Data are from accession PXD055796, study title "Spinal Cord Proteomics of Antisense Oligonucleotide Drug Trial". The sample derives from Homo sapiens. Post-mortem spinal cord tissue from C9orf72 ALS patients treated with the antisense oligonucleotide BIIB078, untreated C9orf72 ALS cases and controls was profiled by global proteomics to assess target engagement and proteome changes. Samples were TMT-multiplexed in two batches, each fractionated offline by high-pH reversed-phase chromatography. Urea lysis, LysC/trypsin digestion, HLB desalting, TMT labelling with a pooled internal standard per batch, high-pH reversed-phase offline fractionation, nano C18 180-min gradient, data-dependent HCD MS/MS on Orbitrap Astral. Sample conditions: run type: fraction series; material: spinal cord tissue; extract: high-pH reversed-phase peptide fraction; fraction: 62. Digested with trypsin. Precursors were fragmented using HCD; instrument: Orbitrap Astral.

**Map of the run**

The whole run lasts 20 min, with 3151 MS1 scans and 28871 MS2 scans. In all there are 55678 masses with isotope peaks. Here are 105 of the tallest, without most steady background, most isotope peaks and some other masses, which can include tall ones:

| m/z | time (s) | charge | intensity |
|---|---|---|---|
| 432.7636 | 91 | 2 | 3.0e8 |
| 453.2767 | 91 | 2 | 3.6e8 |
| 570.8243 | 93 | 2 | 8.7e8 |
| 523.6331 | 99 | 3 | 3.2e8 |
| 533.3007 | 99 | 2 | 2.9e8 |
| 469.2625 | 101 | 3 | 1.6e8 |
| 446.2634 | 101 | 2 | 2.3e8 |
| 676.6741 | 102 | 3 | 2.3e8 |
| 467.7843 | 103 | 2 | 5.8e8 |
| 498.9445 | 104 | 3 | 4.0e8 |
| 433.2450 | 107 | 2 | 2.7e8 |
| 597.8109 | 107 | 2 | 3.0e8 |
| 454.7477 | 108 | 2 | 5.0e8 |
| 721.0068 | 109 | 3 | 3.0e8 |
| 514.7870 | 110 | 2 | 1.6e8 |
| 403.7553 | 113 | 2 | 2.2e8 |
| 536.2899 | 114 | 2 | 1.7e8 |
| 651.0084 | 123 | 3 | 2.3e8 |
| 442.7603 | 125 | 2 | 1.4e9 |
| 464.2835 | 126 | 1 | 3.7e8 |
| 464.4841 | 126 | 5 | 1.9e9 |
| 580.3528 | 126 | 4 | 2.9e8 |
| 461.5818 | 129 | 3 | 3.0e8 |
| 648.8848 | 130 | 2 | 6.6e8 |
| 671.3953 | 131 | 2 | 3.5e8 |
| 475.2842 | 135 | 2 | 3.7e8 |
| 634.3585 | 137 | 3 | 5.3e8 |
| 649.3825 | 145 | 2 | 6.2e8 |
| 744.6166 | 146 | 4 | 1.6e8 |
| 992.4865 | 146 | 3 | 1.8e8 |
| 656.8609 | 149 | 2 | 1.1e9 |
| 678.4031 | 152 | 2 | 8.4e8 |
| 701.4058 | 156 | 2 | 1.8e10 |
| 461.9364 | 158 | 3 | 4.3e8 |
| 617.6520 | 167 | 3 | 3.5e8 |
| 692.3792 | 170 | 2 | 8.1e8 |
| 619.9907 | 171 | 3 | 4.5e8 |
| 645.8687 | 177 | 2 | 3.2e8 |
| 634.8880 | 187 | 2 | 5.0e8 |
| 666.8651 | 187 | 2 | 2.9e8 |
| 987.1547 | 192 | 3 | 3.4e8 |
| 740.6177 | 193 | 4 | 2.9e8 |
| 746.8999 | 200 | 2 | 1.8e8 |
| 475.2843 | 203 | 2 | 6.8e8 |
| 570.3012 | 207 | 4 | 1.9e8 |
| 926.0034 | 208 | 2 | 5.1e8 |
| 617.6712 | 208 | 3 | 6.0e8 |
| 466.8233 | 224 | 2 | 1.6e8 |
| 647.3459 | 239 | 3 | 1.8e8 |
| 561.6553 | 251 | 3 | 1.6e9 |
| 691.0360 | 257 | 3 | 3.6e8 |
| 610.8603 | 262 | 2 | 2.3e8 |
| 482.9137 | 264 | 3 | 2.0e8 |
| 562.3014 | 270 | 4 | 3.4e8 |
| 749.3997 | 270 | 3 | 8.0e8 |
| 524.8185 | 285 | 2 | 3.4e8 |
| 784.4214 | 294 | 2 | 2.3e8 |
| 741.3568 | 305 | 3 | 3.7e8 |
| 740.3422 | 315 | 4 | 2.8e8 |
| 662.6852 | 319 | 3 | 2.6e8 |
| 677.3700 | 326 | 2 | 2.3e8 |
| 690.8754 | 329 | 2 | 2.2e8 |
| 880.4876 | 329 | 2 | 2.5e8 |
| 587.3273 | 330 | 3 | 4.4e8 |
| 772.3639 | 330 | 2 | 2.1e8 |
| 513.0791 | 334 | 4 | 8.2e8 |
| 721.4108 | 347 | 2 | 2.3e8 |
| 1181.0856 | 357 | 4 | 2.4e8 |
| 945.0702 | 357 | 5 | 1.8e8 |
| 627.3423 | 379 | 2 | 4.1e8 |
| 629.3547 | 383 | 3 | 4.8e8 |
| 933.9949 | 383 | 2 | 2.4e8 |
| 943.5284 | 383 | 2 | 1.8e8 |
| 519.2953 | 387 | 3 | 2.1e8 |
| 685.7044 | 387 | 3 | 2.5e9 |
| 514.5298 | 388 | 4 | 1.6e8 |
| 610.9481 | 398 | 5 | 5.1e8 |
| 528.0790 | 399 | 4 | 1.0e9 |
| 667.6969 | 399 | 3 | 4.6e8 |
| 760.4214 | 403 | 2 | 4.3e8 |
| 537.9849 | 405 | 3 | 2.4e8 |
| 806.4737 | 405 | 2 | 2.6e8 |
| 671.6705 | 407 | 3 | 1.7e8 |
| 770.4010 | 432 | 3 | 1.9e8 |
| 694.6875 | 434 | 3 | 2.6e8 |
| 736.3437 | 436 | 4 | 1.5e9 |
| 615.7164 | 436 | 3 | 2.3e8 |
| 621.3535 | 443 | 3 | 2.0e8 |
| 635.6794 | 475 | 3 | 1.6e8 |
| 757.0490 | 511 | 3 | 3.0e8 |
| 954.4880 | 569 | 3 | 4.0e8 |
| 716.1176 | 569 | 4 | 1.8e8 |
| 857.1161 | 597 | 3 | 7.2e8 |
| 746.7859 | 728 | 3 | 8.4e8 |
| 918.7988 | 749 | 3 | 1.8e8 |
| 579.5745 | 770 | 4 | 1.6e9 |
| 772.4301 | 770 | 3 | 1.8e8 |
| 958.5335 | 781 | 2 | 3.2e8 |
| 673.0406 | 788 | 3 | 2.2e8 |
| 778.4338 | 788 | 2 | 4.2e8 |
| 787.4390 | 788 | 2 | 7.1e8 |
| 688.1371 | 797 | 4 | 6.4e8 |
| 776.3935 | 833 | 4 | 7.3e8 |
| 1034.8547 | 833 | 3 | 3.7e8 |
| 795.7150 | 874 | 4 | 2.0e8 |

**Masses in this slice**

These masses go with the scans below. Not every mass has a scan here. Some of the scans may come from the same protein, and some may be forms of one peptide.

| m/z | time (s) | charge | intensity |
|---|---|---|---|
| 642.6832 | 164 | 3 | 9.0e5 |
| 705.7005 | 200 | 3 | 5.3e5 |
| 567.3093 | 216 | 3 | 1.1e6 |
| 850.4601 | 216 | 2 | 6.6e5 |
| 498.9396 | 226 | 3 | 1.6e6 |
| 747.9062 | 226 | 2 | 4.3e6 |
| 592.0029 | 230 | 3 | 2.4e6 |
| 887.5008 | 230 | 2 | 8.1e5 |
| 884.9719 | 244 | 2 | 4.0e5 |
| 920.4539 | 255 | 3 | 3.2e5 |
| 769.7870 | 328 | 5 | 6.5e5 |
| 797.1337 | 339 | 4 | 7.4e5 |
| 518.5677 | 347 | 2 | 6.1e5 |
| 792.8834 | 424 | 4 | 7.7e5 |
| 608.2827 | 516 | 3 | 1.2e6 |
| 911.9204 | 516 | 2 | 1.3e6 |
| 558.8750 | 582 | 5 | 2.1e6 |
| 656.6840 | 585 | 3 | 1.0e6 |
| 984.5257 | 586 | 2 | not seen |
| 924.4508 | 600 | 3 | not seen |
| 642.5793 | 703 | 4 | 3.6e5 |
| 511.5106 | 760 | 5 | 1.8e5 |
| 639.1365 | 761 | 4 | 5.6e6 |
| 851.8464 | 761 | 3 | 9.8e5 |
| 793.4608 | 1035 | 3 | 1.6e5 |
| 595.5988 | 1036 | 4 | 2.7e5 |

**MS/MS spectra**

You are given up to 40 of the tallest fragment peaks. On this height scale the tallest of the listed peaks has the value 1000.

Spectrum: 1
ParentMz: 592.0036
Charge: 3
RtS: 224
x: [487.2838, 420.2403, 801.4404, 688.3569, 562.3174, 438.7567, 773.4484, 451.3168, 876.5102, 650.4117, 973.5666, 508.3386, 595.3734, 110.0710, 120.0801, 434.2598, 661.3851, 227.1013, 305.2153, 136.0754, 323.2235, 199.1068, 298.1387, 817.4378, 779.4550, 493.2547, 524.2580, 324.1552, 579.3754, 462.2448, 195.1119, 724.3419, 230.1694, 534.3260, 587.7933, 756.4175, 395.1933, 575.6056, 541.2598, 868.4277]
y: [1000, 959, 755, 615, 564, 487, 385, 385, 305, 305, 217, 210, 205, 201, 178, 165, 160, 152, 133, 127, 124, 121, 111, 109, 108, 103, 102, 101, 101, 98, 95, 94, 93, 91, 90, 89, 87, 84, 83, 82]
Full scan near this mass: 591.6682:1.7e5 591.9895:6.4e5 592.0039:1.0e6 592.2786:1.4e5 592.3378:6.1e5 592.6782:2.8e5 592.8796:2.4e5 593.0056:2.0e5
Peptide call: (tmtpro)-DPNGLPPEAQK(tmtpro)
Probability: 99%
Also possible: none
Source protein: Retinol-binding protein 4 (RBP4, P02753)
Peak identities:
ion	m/z
y6++	487.2838
b1+	420.2403
b5+	801.4404
b4+	688.3569
y5++	438.7567
a5+	773.4484
y1+	451.3168
y5+	876.5102
y3+	650.4117
y6+	973.5666
PE internal	227.1013
whole tag	305.2153
PE-CO internal	199.1068
PEA internal	298.1387
y4+	779.4550
PPE internal	324.1552
y2+	579.3754
PP internal	195.1119
PPEA internal	395.1933

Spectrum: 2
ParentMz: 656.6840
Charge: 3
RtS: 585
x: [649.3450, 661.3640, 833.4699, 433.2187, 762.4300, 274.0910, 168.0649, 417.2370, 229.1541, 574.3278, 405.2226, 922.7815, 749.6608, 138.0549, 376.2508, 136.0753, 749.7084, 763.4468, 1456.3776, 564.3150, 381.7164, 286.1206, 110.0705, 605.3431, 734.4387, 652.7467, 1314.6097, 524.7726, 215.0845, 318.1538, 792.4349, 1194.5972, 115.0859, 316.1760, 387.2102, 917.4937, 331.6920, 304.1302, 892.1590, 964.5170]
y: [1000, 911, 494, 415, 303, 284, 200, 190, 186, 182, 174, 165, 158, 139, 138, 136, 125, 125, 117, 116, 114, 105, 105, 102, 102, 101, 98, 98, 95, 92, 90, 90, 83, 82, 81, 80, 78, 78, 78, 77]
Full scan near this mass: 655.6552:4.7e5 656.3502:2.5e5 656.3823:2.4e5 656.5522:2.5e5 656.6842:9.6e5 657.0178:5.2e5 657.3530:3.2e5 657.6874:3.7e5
Peptide call: (tmtpro)-AASDIAMTELPPTHPI
Probability: 99%
Also possible: none
Source protein: 14-3-3 protein epsilon (YWHAE, P62258)
Peak identities:
ion	m/z
b4+	649.3450
y6+	661.3640
b6+	833.4699
PPTH internal	433.2187
b5+	762.4300
y2+	229.1541
b1+	376.2508
y5+	564.3150
AMT-H2O internal	286.1206
imm H	110.0705
a5+	734.4387
b9+	1194.5972
AMT internal	304.1302
b7+	964.5170

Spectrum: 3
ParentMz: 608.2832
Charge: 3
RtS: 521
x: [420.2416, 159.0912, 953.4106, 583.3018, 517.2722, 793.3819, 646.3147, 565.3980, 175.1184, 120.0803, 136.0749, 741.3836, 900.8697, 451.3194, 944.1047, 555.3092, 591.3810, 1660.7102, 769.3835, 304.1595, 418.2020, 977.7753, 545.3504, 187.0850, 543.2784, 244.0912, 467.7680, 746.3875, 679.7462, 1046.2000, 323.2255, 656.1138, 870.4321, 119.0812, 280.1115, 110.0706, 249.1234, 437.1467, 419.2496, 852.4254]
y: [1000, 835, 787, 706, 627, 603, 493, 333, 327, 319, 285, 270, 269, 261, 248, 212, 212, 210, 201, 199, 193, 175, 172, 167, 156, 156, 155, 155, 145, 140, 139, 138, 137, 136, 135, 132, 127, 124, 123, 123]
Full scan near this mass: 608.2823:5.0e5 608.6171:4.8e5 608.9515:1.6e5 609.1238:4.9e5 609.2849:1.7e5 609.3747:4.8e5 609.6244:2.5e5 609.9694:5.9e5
Peptide call: (tmtpro)-DYWTC(cam)FEVNER
Probability: 99%
Also possible: none
Source protein: Arf-GAP with Rho-GAP domain, ANK repeat and PH domain-containing protein 1 (ARAP1, Q96P48)
Peak identities:
ion	m/z
b1+	420.2416
imm W	159.0912
y7+	953.4106
b2+	583.3018
y4+	517.2722
y6+	793.3819
y5+	646.3147
y1+	175.1184
imm F	120.0803
imm Y	136.0749
a3+	741.3836
a2+	555.3092
b3+	769.3835
y2+	304.1595
y3+	418.2020
NE internal	244.0912
b4+	870.4321
C(cam)FE internal	437.1467
b4-H2O+	852.4254

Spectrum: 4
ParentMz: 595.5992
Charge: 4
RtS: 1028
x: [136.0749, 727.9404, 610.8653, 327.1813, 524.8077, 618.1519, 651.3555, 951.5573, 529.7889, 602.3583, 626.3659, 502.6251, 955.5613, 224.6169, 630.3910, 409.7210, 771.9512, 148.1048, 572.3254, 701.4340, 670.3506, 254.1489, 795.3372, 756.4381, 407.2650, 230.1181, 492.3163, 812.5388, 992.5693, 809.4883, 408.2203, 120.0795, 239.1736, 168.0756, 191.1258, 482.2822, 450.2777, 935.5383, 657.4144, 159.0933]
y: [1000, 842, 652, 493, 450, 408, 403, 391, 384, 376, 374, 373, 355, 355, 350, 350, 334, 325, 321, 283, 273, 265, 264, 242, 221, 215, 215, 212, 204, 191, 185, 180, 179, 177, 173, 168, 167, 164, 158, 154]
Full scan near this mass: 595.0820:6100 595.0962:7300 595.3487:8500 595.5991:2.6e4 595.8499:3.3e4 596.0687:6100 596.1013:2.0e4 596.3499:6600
Peptide call: (tmtpro)-ANYLASPPLVIAYAIAGTIR with an M+1 precursor
Probability: 40%
Also possible: none
Source protein: Cytoplasmic aconitate hydratase (ACO1, P21399), if the peptide is right
Peak identities:
ion	m/z
imm Y	136.0749
y14++	727.9404
y10++	524.8077
y6+	630.3910
y7+	701.4340
PPLV internal	407.2650
y9+	935.5383

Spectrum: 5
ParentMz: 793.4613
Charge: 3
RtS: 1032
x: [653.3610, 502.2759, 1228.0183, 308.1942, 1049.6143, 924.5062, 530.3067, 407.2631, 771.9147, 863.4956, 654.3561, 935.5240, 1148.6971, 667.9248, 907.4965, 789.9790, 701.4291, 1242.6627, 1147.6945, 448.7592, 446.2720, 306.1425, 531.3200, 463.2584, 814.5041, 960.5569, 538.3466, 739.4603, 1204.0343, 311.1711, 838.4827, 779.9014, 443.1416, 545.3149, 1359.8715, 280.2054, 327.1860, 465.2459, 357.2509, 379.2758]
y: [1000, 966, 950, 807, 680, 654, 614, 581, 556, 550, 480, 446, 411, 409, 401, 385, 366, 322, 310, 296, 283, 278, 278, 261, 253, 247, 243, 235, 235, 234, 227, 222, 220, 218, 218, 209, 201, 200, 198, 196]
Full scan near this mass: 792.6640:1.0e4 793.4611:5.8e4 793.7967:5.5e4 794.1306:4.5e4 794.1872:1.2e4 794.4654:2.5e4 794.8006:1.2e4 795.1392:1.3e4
Peptide call: (tmtpro)-ANYLASPPLVIAYAIAGTIR
Probability: 90%
Also possible: none
Source protein: Cytoplasmic aconitate hydratase (ACO1, P21399)
Peak identities:
ion	m/z
b3+	653.3610
PPL internal	308.1942
b6+	924.5062
PPLV internal	407.2631
y9+	935.5240
y11+ 13C	1148.6971
b6-NH3+	907.4965
y7+	701.4291
y11+	1147.6945
y4+	446.2720
AYA internal	306.1425

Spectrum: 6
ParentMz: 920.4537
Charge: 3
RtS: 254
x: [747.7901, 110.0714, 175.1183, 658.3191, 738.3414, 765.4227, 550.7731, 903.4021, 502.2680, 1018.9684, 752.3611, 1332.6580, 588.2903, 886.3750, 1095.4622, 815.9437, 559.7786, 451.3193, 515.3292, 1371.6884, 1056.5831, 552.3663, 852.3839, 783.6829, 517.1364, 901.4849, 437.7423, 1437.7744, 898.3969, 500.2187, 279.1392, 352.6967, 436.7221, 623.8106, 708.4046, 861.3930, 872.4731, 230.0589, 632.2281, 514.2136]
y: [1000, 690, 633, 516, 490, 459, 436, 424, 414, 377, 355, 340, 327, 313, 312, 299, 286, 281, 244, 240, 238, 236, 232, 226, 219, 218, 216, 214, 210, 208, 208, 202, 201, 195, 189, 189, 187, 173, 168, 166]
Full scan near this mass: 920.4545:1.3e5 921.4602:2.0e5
Peptide call: (tmtpro)-QFQGHTDGASC(cam)IDISNDGTK(tmtpro)
Probability: 90%
Also possible: none
Source protein: Transducin-like enhancer protein 1 (TLE1, Q04724) (or a close relative)
Peak identities:
ion	m/z
imm H	110.0714
b10-H2O++	658.3191
b11-H2O++	738.3414
b4+	765.4227
b7-H2O++	550.7731
b6++	502.2680
b8++	588.2903
b7++	559.7786
y1+	451.3193
y2+	552.3663
b13-H2O++	852.3839
b9++	623.8106
b3+	708.4046
b13++	861.3930

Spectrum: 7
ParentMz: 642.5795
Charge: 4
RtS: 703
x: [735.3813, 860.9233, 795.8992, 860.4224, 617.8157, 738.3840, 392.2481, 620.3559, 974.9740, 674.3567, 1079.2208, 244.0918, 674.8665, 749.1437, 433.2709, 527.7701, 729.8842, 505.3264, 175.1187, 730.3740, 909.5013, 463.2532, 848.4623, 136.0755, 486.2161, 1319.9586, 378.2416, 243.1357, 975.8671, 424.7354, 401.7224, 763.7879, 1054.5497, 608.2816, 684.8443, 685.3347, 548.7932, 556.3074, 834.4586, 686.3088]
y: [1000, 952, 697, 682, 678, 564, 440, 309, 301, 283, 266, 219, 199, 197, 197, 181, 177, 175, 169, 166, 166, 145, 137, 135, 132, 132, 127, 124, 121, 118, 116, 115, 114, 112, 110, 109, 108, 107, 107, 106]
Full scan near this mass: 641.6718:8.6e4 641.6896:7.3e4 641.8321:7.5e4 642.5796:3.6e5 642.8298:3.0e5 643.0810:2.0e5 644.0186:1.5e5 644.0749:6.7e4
Peptide call: (tmtpro)-SIDDLEDQLYQQLEQNRR
Probability: 99%
Also possible: none
Source protein: Isoform 5 of Tropomyosin alpha-1 chain (TPM1, P09493-5)
Peak identities:
ion	m/z
b4+	735.3813
y13++ 13C	860.9233
y12++	795.8992
y13++	860.4224
y9++	617.8157
y11++	738.3840
b1+	392.2481
b3+	620.3559
y10++	674.3567
DQ internal	244.0918
y8-NH3++	527.7701
b2+	505.3264
y1+	175.1187
y7-H2O++	463.2532
b5+	848.4623
imm Y	136.0755
LEDQ internal	486.2161
y5-NH3+	685.3347

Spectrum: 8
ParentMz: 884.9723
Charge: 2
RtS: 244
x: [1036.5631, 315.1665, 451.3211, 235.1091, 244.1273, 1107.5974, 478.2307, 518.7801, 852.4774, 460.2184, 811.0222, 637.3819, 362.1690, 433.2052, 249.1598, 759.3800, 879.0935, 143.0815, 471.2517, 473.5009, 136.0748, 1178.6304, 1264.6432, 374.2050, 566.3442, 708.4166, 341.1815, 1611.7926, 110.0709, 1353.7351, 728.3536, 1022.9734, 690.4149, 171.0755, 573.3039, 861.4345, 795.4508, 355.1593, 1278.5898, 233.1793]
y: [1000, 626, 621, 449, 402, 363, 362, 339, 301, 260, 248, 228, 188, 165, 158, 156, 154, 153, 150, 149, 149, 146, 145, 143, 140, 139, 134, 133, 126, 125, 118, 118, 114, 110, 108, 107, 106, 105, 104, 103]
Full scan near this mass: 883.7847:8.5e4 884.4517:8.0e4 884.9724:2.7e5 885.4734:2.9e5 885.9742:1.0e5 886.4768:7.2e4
Peptide call: SGVAYIAAPSGSAADK(tmtpro)
Probability: 99%
Also possible: none
Source protein: Bifunctional purine biosynthesis protein ATIC (ATIC, P31939)
Peak identities:
ion	m/z
y8+	1036.5631
b4+	315.1665
y1+	451.3211
AY internal	235.1091
b3+	244.1273
y9+	1107.5974
b5+	478.2307
y8++	518.7801
y6+	852.4774
b5-H2O+	460.2184
y3+	637.3819
AA internal	143.0815
imm Y	136.0748
y10+	1178.6304
y2+	566.3442
y4+	708.4166
y4-H2O+	690.4149
b6-H2O+	573.3039
y5+	795.4508

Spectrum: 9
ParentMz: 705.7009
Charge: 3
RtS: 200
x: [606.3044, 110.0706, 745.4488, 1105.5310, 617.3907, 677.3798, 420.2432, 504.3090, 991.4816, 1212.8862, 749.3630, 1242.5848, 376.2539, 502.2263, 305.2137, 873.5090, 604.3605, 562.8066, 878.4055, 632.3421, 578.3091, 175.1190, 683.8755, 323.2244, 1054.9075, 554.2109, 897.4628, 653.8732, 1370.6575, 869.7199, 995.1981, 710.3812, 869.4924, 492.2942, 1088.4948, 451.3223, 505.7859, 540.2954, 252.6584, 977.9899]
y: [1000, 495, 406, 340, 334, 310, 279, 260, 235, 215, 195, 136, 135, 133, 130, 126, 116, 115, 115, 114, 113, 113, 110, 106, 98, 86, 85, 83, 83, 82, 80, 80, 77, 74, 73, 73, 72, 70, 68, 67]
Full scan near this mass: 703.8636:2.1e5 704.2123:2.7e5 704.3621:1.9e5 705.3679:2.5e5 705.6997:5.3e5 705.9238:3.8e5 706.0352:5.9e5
Peptide call: (tmtpro)-AQLQQHNLEMVGEGTR
Probability: 99%
Also possible: none
Source protein: Upstream stimulatory factor 2 (USF2, Q15853)
Peak identities:
ion	m/z
imm H	110.0706
b4+	745.4488
y10+	1105.5310
b3+	617.3907
b2+	504.3090
y9+	991.4816
y7+	749.3630
y11+	1242.5848
b1+	376.2539
y5-NH3+	502.2263
whole tag	305.2137
b5+	873.5090
b7++	562.8066
y8+	878.4055
y1+	175.1190
b9++	683.8755
y12+	1370.6575
y10-NH3+	1088.4948
b6++	505.7859

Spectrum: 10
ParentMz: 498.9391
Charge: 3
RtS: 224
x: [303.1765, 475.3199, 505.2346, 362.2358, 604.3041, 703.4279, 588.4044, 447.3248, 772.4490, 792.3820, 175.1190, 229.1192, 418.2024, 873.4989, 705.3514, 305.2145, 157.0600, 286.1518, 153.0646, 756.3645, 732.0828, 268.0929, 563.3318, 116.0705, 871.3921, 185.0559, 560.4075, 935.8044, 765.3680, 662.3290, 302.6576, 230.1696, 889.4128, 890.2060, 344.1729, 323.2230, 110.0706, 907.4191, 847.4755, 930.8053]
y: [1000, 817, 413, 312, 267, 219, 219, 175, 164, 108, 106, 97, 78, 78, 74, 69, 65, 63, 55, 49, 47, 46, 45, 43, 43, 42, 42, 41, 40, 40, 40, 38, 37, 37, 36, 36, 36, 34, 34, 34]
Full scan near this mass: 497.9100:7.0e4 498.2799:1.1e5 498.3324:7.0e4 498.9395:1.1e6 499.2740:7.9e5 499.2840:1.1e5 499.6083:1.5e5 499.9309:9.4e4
Peptide call: (tmtpro)-GIIDSTVSDQR
Probability: 99%
Also possible: none
Source protein: Plasma membrane calcium-transporting ATPase 1 (ATP2B1, P20020)
Peak identities:
ion	m/z
y2+	303.1765
b2+	475.3199
y4+	505.2346
b1+	362.2358
y5+	604.3041
b4+	703.4279
b3+	588.4044
a2+	447.3248
b5-H2O+	772.4490
y7+	792.3820
y1+	175.1190
ID internal	229.1192
y3+	418.2024
b6-H2O+	873.4989
y6+	705.3514
whole tag	305.2145
y2-NH3+	286.1518
a3+	560.4075
y5++	302.6576
y6-H2O++	344.1729
y8+	907.4191

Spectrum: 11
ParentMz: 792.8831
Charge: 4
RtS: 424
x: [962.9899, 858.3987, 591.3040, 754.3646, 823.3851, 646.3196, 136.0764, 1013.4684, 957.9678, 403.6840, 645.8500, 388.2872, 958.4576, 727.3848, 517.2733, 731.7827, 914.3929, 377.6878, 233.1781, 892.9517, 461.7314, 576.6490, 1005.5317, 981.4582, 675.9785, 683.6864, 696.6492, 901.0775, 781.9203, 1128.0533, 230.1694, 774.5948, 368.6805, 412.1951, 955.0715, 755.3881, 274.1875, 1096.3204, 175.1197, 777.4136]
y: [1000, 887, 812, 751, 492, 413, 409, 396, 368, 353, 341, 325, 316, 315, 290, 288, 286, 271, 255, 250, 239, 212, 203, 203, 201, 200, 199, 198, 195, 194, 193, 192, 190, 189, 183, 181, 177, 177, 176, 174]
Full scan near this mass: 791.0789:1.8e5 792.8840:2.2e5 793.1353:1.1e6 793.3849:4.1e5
Peptide call: (tmtpro)-N(deam)GNYC(cam)VLQMDQSYK(tmtpro)PDENEVR
Probability: 80%
Also possible: (tmtpro)-NGN(deam)YC(cam)VLQMDQSYK(tmtpro)PDENEVR 15%
Too few site-determining ions to place the modification firmly.
Source protein: Bifunctional purine biosynthesis protein ATIC (ATIC, P31939)
Peak identities, assuming the first:
ion	m/z
y7+	858.3987
b3+	591.3040
b4+	754.3646
y5+	646.3196
imm Y	136.0764
b6+	1013.4684
y13++	957.9678
y8++	645.8500
y9++	727.3848
y4+	517.2733
b5+	914.3929
y16++	1128.0533
y2+	274.1875
y1+	175.1197

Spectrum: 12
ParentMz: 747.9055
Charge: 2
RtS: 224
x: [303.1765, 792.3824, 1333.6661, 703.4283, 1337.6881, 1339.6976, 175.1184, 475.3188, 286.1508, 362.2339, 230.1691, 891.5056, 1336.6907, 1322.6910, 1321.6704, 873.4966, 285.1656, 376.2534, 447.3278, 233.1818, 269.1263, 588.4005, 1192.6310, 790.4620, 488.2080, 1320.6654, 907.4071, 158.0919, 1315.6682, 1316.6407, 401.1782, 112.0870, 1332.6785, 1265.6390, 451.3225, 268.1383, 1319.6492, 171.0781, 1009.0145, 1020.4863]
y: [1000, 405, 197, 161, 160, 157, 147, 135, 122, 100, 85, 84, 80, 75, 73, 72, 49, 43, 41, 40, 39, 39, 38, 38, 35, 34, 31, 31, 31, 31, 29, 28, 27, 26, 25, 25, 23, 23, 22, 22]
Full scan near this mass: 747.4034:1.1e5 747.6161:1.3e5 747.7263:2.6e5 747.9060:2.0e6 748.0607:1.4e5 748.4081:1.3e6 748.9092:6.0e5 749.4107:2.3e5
Same neutral mass as scan 10, in a different charge state and at about the same time. Shared peaks include scan 10's b1+, b2+, b3+, b4+, y1+, y2+, y7+ and y8+.
Peptide call: (tmtpro)-GIIDSTVSDQR
Probability: 99%
Also possible: none
Source protein: Plasma membrane calcium-transporting ATPase 1 (ATP2B1, P20020)
Peak identities:
ion	m/z
y2+	303.1765
y7+	792.3824
b4+	703.4283
y1+	175.1184
b2+	475.3188
y2-NH3+	286.1508
b1+	362.2339
b6+	891.5056
b6-H2O+	873.4966
y2-H2O+	285.1656
a2+	447.3278
b3+	588.4005
b9+	1192.6310
b5+	790.4620
y4-NH3+	488.2080
y8+	907.4071
y1-NH3+	158.0919
y3-NH3+	401.1782
imm R-NH3	112.0870
y9+	1020.4863

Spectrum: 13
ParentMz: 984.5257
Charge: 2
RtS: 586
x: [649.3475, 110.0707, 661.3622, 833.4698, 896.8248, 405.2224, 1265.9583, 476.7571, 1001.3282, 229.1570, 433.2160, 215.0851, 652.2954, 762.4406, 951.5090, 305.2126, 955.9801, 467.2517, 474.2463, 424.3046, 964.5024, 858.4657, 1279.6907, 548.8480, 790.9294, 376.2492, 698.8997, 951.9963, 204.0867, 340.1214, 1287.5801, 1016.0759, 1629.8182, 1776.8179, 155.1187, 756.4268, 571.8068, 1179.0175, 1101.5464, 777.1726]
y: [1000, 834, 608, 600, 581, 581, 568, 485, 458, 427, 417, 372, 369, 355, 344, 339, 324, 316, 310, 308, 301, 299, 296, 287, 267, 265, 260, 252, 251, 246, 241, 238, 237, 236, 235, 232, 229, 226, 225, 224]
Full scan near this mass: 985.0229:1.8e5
Same neutral mass as scan 2, in a different charge state and at about the same time. Shared peaks include scan 2's b1+, b4+, b5+, b6+, b7+, y2+ and y6+.
Peptide call: (tmtpro)-AASDIAMTELPPTHPI
Probability: 60%
Also possible: none
Source protein: 14-3-3 protein epsilon (YWHAE, P62258), if the peptide is right
Peak identities:
ion	m/z
b4+	649.3475
imm H	110.0707
y6+	661.3622
b6+	833.4698
y2+	229.1570
PPTH internal	433.2160
b5+	762.4406
whole tag	305.2126
b7+	964.5024
b1+	376.2492
y7-H2O+	756.4268

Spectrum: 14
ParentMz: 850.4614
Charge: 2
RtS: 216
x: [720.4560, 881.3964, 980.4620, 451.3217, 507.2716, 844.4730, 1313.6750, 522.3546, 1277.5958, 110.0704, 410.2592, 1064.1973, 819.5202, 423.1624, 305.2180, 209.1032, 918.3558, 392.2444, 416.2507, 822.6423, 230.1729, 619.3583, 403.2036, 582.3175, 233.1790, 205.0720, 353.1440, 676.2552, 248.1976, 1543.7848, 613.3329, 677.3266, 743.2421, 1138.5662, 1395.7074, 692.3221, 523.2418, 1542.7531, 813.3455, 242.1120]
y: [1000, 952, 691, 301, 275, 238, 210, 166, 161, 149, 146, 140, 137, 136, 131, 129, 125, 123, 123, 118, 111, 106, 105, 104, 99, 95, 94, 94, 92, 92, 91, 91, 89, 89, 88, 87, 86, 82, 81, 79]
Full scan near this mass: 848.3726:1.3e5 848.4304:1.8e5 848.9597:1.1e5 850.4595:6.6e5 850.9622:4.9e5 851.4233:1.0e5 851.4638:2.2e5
Peptide call: (tmtpro)-SDVC(cam)DVPTAK(tmtpro)
Probability: 99%
Also possible: none
Source protein: Bifunctional purine biosynthesis protein ATIC (ATIC, P31939)
Peak identities:
ion	m/z
y4+	720.4560
b5+	881.3964
b6+	980.4620
y1+	451.3217
b2+	507.2716
y2+	522.3546
y5+	819.5202
b1+	392.2444

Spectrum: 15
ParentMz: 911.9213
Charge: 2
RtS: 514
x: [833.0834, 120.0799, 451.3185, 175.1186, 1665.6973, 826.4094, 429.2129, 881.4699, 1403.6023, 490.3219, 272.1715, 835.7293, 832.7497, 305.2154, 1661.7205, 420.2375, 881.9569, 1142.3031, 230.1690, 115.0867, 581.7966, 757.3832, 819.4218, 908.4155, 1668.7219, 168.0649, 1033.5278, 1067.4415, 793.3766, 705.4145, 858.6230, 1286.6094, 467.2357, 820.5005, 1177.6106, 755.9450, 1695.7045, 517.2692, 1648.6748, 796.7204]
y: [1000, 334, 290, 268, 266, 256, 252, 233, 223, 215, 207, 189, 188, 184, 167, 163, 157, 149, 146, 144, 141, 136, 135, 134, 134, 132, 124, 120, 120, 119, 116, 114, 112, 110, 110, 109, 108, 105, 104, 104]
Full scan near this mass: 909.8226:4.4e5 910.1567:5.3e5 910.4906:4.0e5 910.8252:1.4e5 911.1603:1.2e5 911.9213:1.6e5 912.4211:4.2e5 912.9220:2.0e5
The same neutral mass as scan 3, at another charge and at about the same time. Recurring here: that scan's b1+, y1+, y4+ and y6+.
Peptide call: (tmtpro)-DYWTC(cam)FEVNER
Probability: 90%
Also possible: none
Source protein: Arf-GAP with Rho-GAP domain, ANK repeat and PH domain-containing protein 1 (ARAP1, Q96P48)
Peak identities:
ion	m/z
imm F	120.0799
y1+	175.1186
y10+	1403.6023
b1+	420.2375
y6+	793.3766
y4+	517.2692

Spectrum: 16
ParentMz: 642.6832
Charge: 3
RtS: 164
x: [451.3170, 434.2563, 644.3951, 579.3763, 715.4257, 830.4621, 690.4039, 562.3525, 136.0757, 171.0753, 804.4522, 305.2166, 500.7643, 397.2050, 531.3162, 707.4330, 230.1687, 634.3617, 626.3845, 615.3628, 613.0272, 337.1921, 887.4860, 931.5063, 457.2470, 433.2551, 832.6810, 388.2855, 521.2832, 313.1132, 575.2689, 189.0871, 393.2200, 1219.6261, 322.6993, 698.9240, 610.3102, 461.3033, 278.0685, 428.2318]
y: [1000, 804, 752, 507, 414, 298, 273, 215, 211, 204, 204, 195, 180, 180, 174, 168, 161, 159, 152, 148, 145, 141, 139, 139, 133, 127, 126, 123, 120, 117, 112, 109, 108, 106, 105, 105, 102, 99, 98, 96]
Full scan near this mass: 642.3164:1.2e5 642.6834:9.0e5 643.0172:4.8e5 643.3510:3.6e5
Peptide call: (tmtpro)-EPLADTSSNQQK(tmtpro)
Probability: 99%
Also possible: none
Source protein: YLP motif-containing protein 1 (YLPM1, P49750)
Peak identities:
ion	m/z
y1+	451.3170
b1+	434.2563
b3+	644.3951
y2+	579.3763
b4+	715.4257
b5+	830.4621
y3-NH3+	690.4039
y2-NH3+	562.3525
TS-H2O internal	171.0753
y4-NH3+	804.4522
whole tag	305.2166
PLAD internal	397.2050
b2+	531.3162
y3+	707.4330
b3-H2O+	626.3845
b6+	931.5063
TS internal	189.0871
b9+	1219.6261

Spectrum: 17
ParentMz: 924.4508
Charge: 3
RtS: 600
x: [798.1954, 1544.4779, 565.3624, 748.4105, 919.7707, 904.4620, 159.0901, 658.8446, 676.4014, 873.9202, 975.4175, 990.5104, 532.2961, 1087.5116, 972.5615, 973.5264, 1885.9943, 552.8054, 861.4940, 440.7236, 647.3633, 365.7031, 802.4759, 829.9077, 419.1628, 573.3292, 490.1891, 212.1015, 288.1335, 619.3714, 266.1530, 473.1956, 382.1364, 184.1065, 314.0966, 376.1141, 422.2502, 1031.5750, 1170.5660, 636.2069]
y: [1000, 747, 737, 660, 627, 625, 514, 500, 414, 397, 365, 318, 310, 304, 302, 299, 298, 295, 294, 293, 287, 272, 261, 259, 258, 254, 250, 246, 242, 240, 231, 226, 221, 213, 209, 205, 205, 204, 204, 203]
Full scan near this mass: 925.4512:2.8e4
Peptide call: (tmtpro)-DNLTLWTSDMQGDGE(-h2o)EQNK(tmtpro)
Probability: 20%
Also possible: (tmtpro)-DNLTLWTSDMQGDGEE(-h2o)QNK(tmtpro) 15%
Too few site-determining ions to place the modification firmly.
Source protein: 14-3-3 protein epsilon (YWHAE, P62258), if the peptide is right
Peak identities, assuming the first:
ion	m/z
y2+	565.3624
b4+	748.4105
imm W	159.0901
y6+	990.5104
b5+	861.4940
b3+	647.3633
WTSD internal	490.1891
a3+	619.3714

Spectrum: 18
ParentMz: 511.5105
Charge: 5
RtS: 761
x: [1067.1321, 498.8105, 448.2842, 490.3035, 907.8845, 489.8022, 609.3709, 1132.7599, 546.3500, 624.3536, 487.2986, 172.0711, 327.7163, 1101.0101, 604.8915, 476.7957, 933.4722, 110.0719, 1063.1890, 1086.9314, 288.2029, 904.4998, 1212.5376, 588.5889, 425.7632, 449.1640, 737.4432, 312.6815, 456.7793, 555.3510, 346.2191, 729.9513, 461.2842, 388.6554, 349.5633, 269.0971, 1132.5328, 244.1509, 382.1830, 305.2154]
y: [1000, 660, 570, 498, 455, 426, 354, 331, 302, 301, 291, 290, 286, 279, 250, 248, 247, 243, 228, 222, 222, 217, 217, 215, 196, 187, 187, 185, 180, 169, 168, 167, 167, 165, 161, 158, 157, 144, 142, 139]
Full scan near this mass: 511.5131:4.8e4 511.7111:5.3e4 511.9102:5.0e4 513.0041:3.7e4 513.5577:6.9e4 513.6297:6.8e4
Peptide call: (tmtpro)-LVHLQTLVLNGNPLLHAQLR
Probability: 99%
Also possible: none
Source protein: Protein flightless-1 homolog (FLII, Q13045)
Peak identities:
ion	m/z
b6++	498.8105
b5++	448.2842
b6-NH3++	490.3035
b6-H2O++	489.8022
b7-H2O++	546.3500
y5+	624.3536
y4+	487.2986
NG internal	172.0711
b3++	327.7163
b8++	604.8915
imm H	110.0719
y2+	288.2029
y7++	425.7632
y6+	737.4432
y5++	312.6815
b7++	555.3510
PLLH internal	461.2842
y4++	244.1509
whole tag	305.2154

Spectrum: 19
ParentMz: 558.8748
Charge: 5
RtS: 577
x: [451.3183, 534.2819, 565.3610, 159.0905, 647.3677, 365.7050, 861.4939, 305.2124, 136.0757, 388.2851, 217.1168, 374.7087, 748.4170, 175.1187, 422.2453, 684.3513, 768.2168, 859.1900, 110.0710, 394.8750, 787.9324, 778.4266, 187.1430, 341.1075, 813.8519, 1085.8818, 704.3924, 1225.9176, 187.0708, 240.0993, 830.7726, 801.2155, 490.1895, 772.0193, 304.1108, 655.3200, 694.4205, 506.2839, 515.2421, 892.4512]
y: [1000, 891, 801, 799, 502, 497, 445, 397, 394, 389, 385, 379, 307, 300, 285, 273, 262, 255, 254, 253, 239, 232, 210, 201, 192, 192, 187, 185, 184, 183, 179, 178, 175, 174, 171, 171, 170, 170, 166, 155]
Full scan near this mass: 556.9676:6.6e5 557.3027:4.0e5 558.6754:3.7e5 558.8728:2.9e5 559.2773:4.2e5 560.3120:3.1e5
Peptide call: (tmtpro)-DNLTLWTSDMQGDGEEQNK(tmtpro) with an M+1 precursor
Probability: 90%
Also possible: none
Source protein: 14-3-3 protein epsilon (YWHAE, P62258)
Peak identities:
ion	m/z
y1+	451.3183
b2+	534.2819
y2+	565.3610
imm W	159.0905
b3+	647.3677
b5+	861.4939
whole tag	305.2124
b4+	748.4170
WTSD internal	490.1895
TSD internal	304.1108
a2+	506.2839

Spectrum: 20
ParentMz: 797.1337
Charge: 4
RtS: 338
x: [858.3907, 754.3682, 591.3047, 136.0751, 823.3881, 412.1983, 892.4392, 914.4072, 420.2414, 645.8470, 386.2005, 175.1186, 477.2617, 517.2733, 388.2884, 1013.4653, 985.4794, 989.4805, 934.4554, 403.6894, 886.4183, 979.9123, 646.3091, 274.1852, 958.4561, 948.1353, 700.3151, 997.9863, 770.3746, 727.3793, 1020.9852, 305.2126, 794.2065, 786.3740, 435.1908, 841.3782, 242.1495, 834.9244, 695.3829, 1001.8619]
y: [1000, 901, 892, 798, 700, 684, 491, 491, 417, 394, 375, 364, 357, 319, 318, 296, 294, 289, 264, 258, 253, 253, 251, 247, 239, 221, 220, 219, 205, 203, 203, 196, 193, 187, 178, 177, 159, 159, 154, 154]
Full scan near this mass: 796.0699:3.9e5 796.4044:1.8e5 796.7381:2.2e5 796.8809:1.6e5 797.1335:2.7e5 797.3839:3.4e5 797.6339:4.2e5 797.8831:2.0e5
Peptide call: (tmtpro)-N(deam)GNYC(cam)VLQM(ox)DQSYK(tmtpro)PDENEVR with an M+1 precursor
Probability: 85%
Also possible: none
Source protein: Bifunctional purine biosynthesis protein ATIC (ATIC, P31939)
Peak identities:
ion	m/z
y7+	858.3907
b4+	754.3682
b3+	591.3047
imm Y	136.0751
y12++	892.4392
b5+	914.4072
b1+	420.2414
y8++	645.8470
y3-NH3+	386.2005
y1+	175.1186
b2+	477.2617
y4+	517.2733
b6+	1013.4653
y5+	646.3091
y2+	274.1852
y9++	727.3793
y14-H2O++	1020.9852
whole tag	305.2126
y7-NH3+	841.3782
LQ internal	242.1495
y11++	834.9244

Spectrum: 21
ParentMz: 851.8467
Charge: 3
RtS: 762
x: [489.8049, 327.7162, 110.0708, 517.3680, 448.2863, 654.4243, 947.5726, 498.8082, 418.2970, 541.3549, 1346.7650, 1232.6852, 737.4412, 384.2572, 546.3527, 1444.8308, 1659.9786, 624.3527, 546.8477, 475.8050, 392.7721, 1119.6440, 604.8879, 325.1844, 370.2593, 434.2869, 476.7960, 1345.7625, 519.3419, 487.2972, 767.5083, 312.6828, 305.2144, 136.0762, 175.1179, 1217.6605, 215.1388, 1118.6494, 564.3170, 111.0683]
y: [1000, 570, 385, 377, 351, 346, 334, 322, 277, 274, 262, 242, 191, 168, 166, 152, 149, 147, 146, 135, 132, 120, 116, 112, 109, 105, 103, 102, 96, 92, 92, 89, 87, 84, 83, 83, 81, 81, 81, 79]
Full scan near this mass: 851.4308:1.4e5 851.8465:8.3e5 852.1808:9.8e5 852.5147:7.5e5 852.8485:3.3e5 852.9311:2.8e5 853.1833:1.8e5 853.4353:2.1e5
The same neutral mass as scan 18, in a different charge state and at about the same time. Recurring here: that scan's b3++, b5++, b6++, b8++, y4+, y5+, y5++ and y6+.
Peptide call: (tmtpro)-LVHLQTLVLNGNPLLHAQLR
Probability: 99%
Also possible: none
Source protein: Protein flightless-1 homolog (FLII, Q13045)
Peak identities:
ion	m/z
b6-H2O++	489.8049
b3++	327.7162
imm H	110.0708
b2+	517.3680
b5++	448.2863
b3+	654.4243
y8+	947.5726
b6++	498.8082
b1+	418.2970
y11+	1232.6852
y6+	737.4412
b4++	384.2572
b7-H2O++	546.3527
y13+	1444.8308
y5+	624.3527
b7-NH3++	546.8477
b8++	604.8879
NPL internal	325.1844
y12+	1345.7625
y4+	487.2972
b4+	767.5083
y5++	312.6828
whole tag	305.2144
y1+	175.1179
TL internal	215.1388
y10+	1118.6494

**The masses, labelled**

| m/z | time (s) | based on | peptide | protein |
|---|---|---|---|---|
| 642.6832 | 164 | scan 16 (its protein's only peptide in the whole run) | (tmtpro)-EPLADTSSNQQK(tmtpro) | YLPM1 (rests on one peptide) |
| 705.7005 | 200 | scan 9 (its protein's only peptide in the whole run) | (tmtpro)-AQLQQHNLEMVGEGTR | USF2 (rests on one peptide) |
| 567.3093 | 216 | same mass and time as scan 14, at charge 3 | (tmtpro)-SDVC(cam)DVPTAK(tmtpro) | ATIC |
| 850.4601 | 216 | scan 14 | (tmtpro)-SDVC(cam)DVPTAK(tmtpro) | ATIC |
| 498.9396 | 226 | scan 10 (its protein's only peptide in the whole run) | (tmtpro)-GIIDSTVSDQR | ATP2B1 (rests on one peptide) |
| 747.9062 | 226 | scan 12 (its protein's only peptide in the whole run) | (tmtpro)-GIIDSTVSDQR | ATP2B1 (rests on one peptide) |
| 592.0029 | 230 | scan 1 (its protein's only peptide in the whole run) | (tmtpro)-DPNGLPPEAQK(tmtpro) | RBP4 (rests on one peptide) |
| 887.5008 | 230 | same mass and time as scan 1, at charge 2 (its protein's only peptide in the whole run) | (tmtpro)-DPNGLPPEAQK(tmtpro) | RBP4 (rests on one peptide) |
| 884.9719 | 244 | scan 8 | SGVAYIAAPSGSAADK(tmtpro) | ATIC |
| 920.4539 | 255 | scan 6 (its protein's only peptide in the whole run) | (tmtpro)-QFQGHTDGASC(cam)IDISNDGTK(tmtpro) | TLE1 (or a close relative) (rests on one peptide) |
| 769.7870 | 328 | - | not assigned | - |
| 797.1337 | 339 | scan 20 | (tmtpro)-N(deam)GNYC(cam)VLQM(ox)DQSYK(tmtpro)PDENEVR with an M+1 precursor | ATIC |
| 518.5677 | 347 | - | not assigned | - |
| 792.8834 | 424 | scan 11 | (tmtpro)-N(deam)GNYC(cam)VLQMDQSYK(tmtpro)PDENEVR (site uncertain) | ATIC |
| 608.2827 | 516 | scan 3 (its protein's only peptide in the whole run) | (tmtpro)-DYWTC(cam)FEVNER | ARAP1 (rests on one peptide) |
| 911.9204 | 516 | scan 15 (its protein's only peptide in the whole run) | (tmtpro)-DYWTC(cam)FEVNER | ARAP1 (rests on one peptide) |
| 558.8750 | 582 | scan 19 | (tmtpro)-DNLTLWTSDMQGDGEEQNK(tmtpro) with an M+1 precursor | YWHAE |
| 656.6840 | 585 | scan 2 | (tmtpro)-AASDIAMTELPPTHPI | YWHAE |
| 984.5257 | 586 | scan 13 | (tmtpro)-AASDIAMTELPPTHPI (uncertain) | YWHAE, if the peptide is right |
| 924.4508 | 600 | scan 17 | (tmtpro)-DNLTLWTSDMQGDGE(-h2o)EQNK(tmtpro) (only a guess) | YWHAE, if the peptide is right |
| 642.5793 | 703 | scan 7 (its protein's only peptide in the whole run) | (tmtpro)-SIDDLEDQLYQQLEQNRR | TPM1 (rests on one peptide) |
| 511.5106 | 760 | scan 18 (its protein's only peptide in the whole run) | (tmtpro)-LVHLQTLVLNGNPLLHAQLR | FLII (rests on one peptide) |
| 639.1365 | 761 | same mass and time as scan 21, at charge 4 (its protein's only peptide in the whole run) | (tmtpro)-LVHLQTLVLNGNPLLHAQLR | FLII (rests on one peptide) |
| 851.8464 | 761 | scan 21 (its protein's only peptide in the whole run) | (tmtpro)-LVHLQTLVLNGNPLLHAQLR | FLII (rests on one peptide) |
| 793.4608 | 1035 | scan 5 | (tmtpro)-ANYLASPPLVIAYAIAGTIR | ACO1 |
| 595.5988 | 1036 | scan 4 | (tmtpro)-ANYLASPPLVIAYAIAGTIR with an M+1 precursor (only a guess) | ACO1, if the peptide is right |

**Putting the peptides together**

- Scans 2 and 19: 2 peptides of 14-3-3 protein epsilon (YWHAE, P62258). These scans cover residues 154-169 and 226-244 of its 255 residues. Scans 13 and 17 may belong here too.
- Scans 8, 11, 14 and 20: 3 peptides of Bifunctional purine biosynthesis protein ATIC (ATIC, P31939). These scans cover residues 322-331, 359-379 and 554-569 of its 592 residues.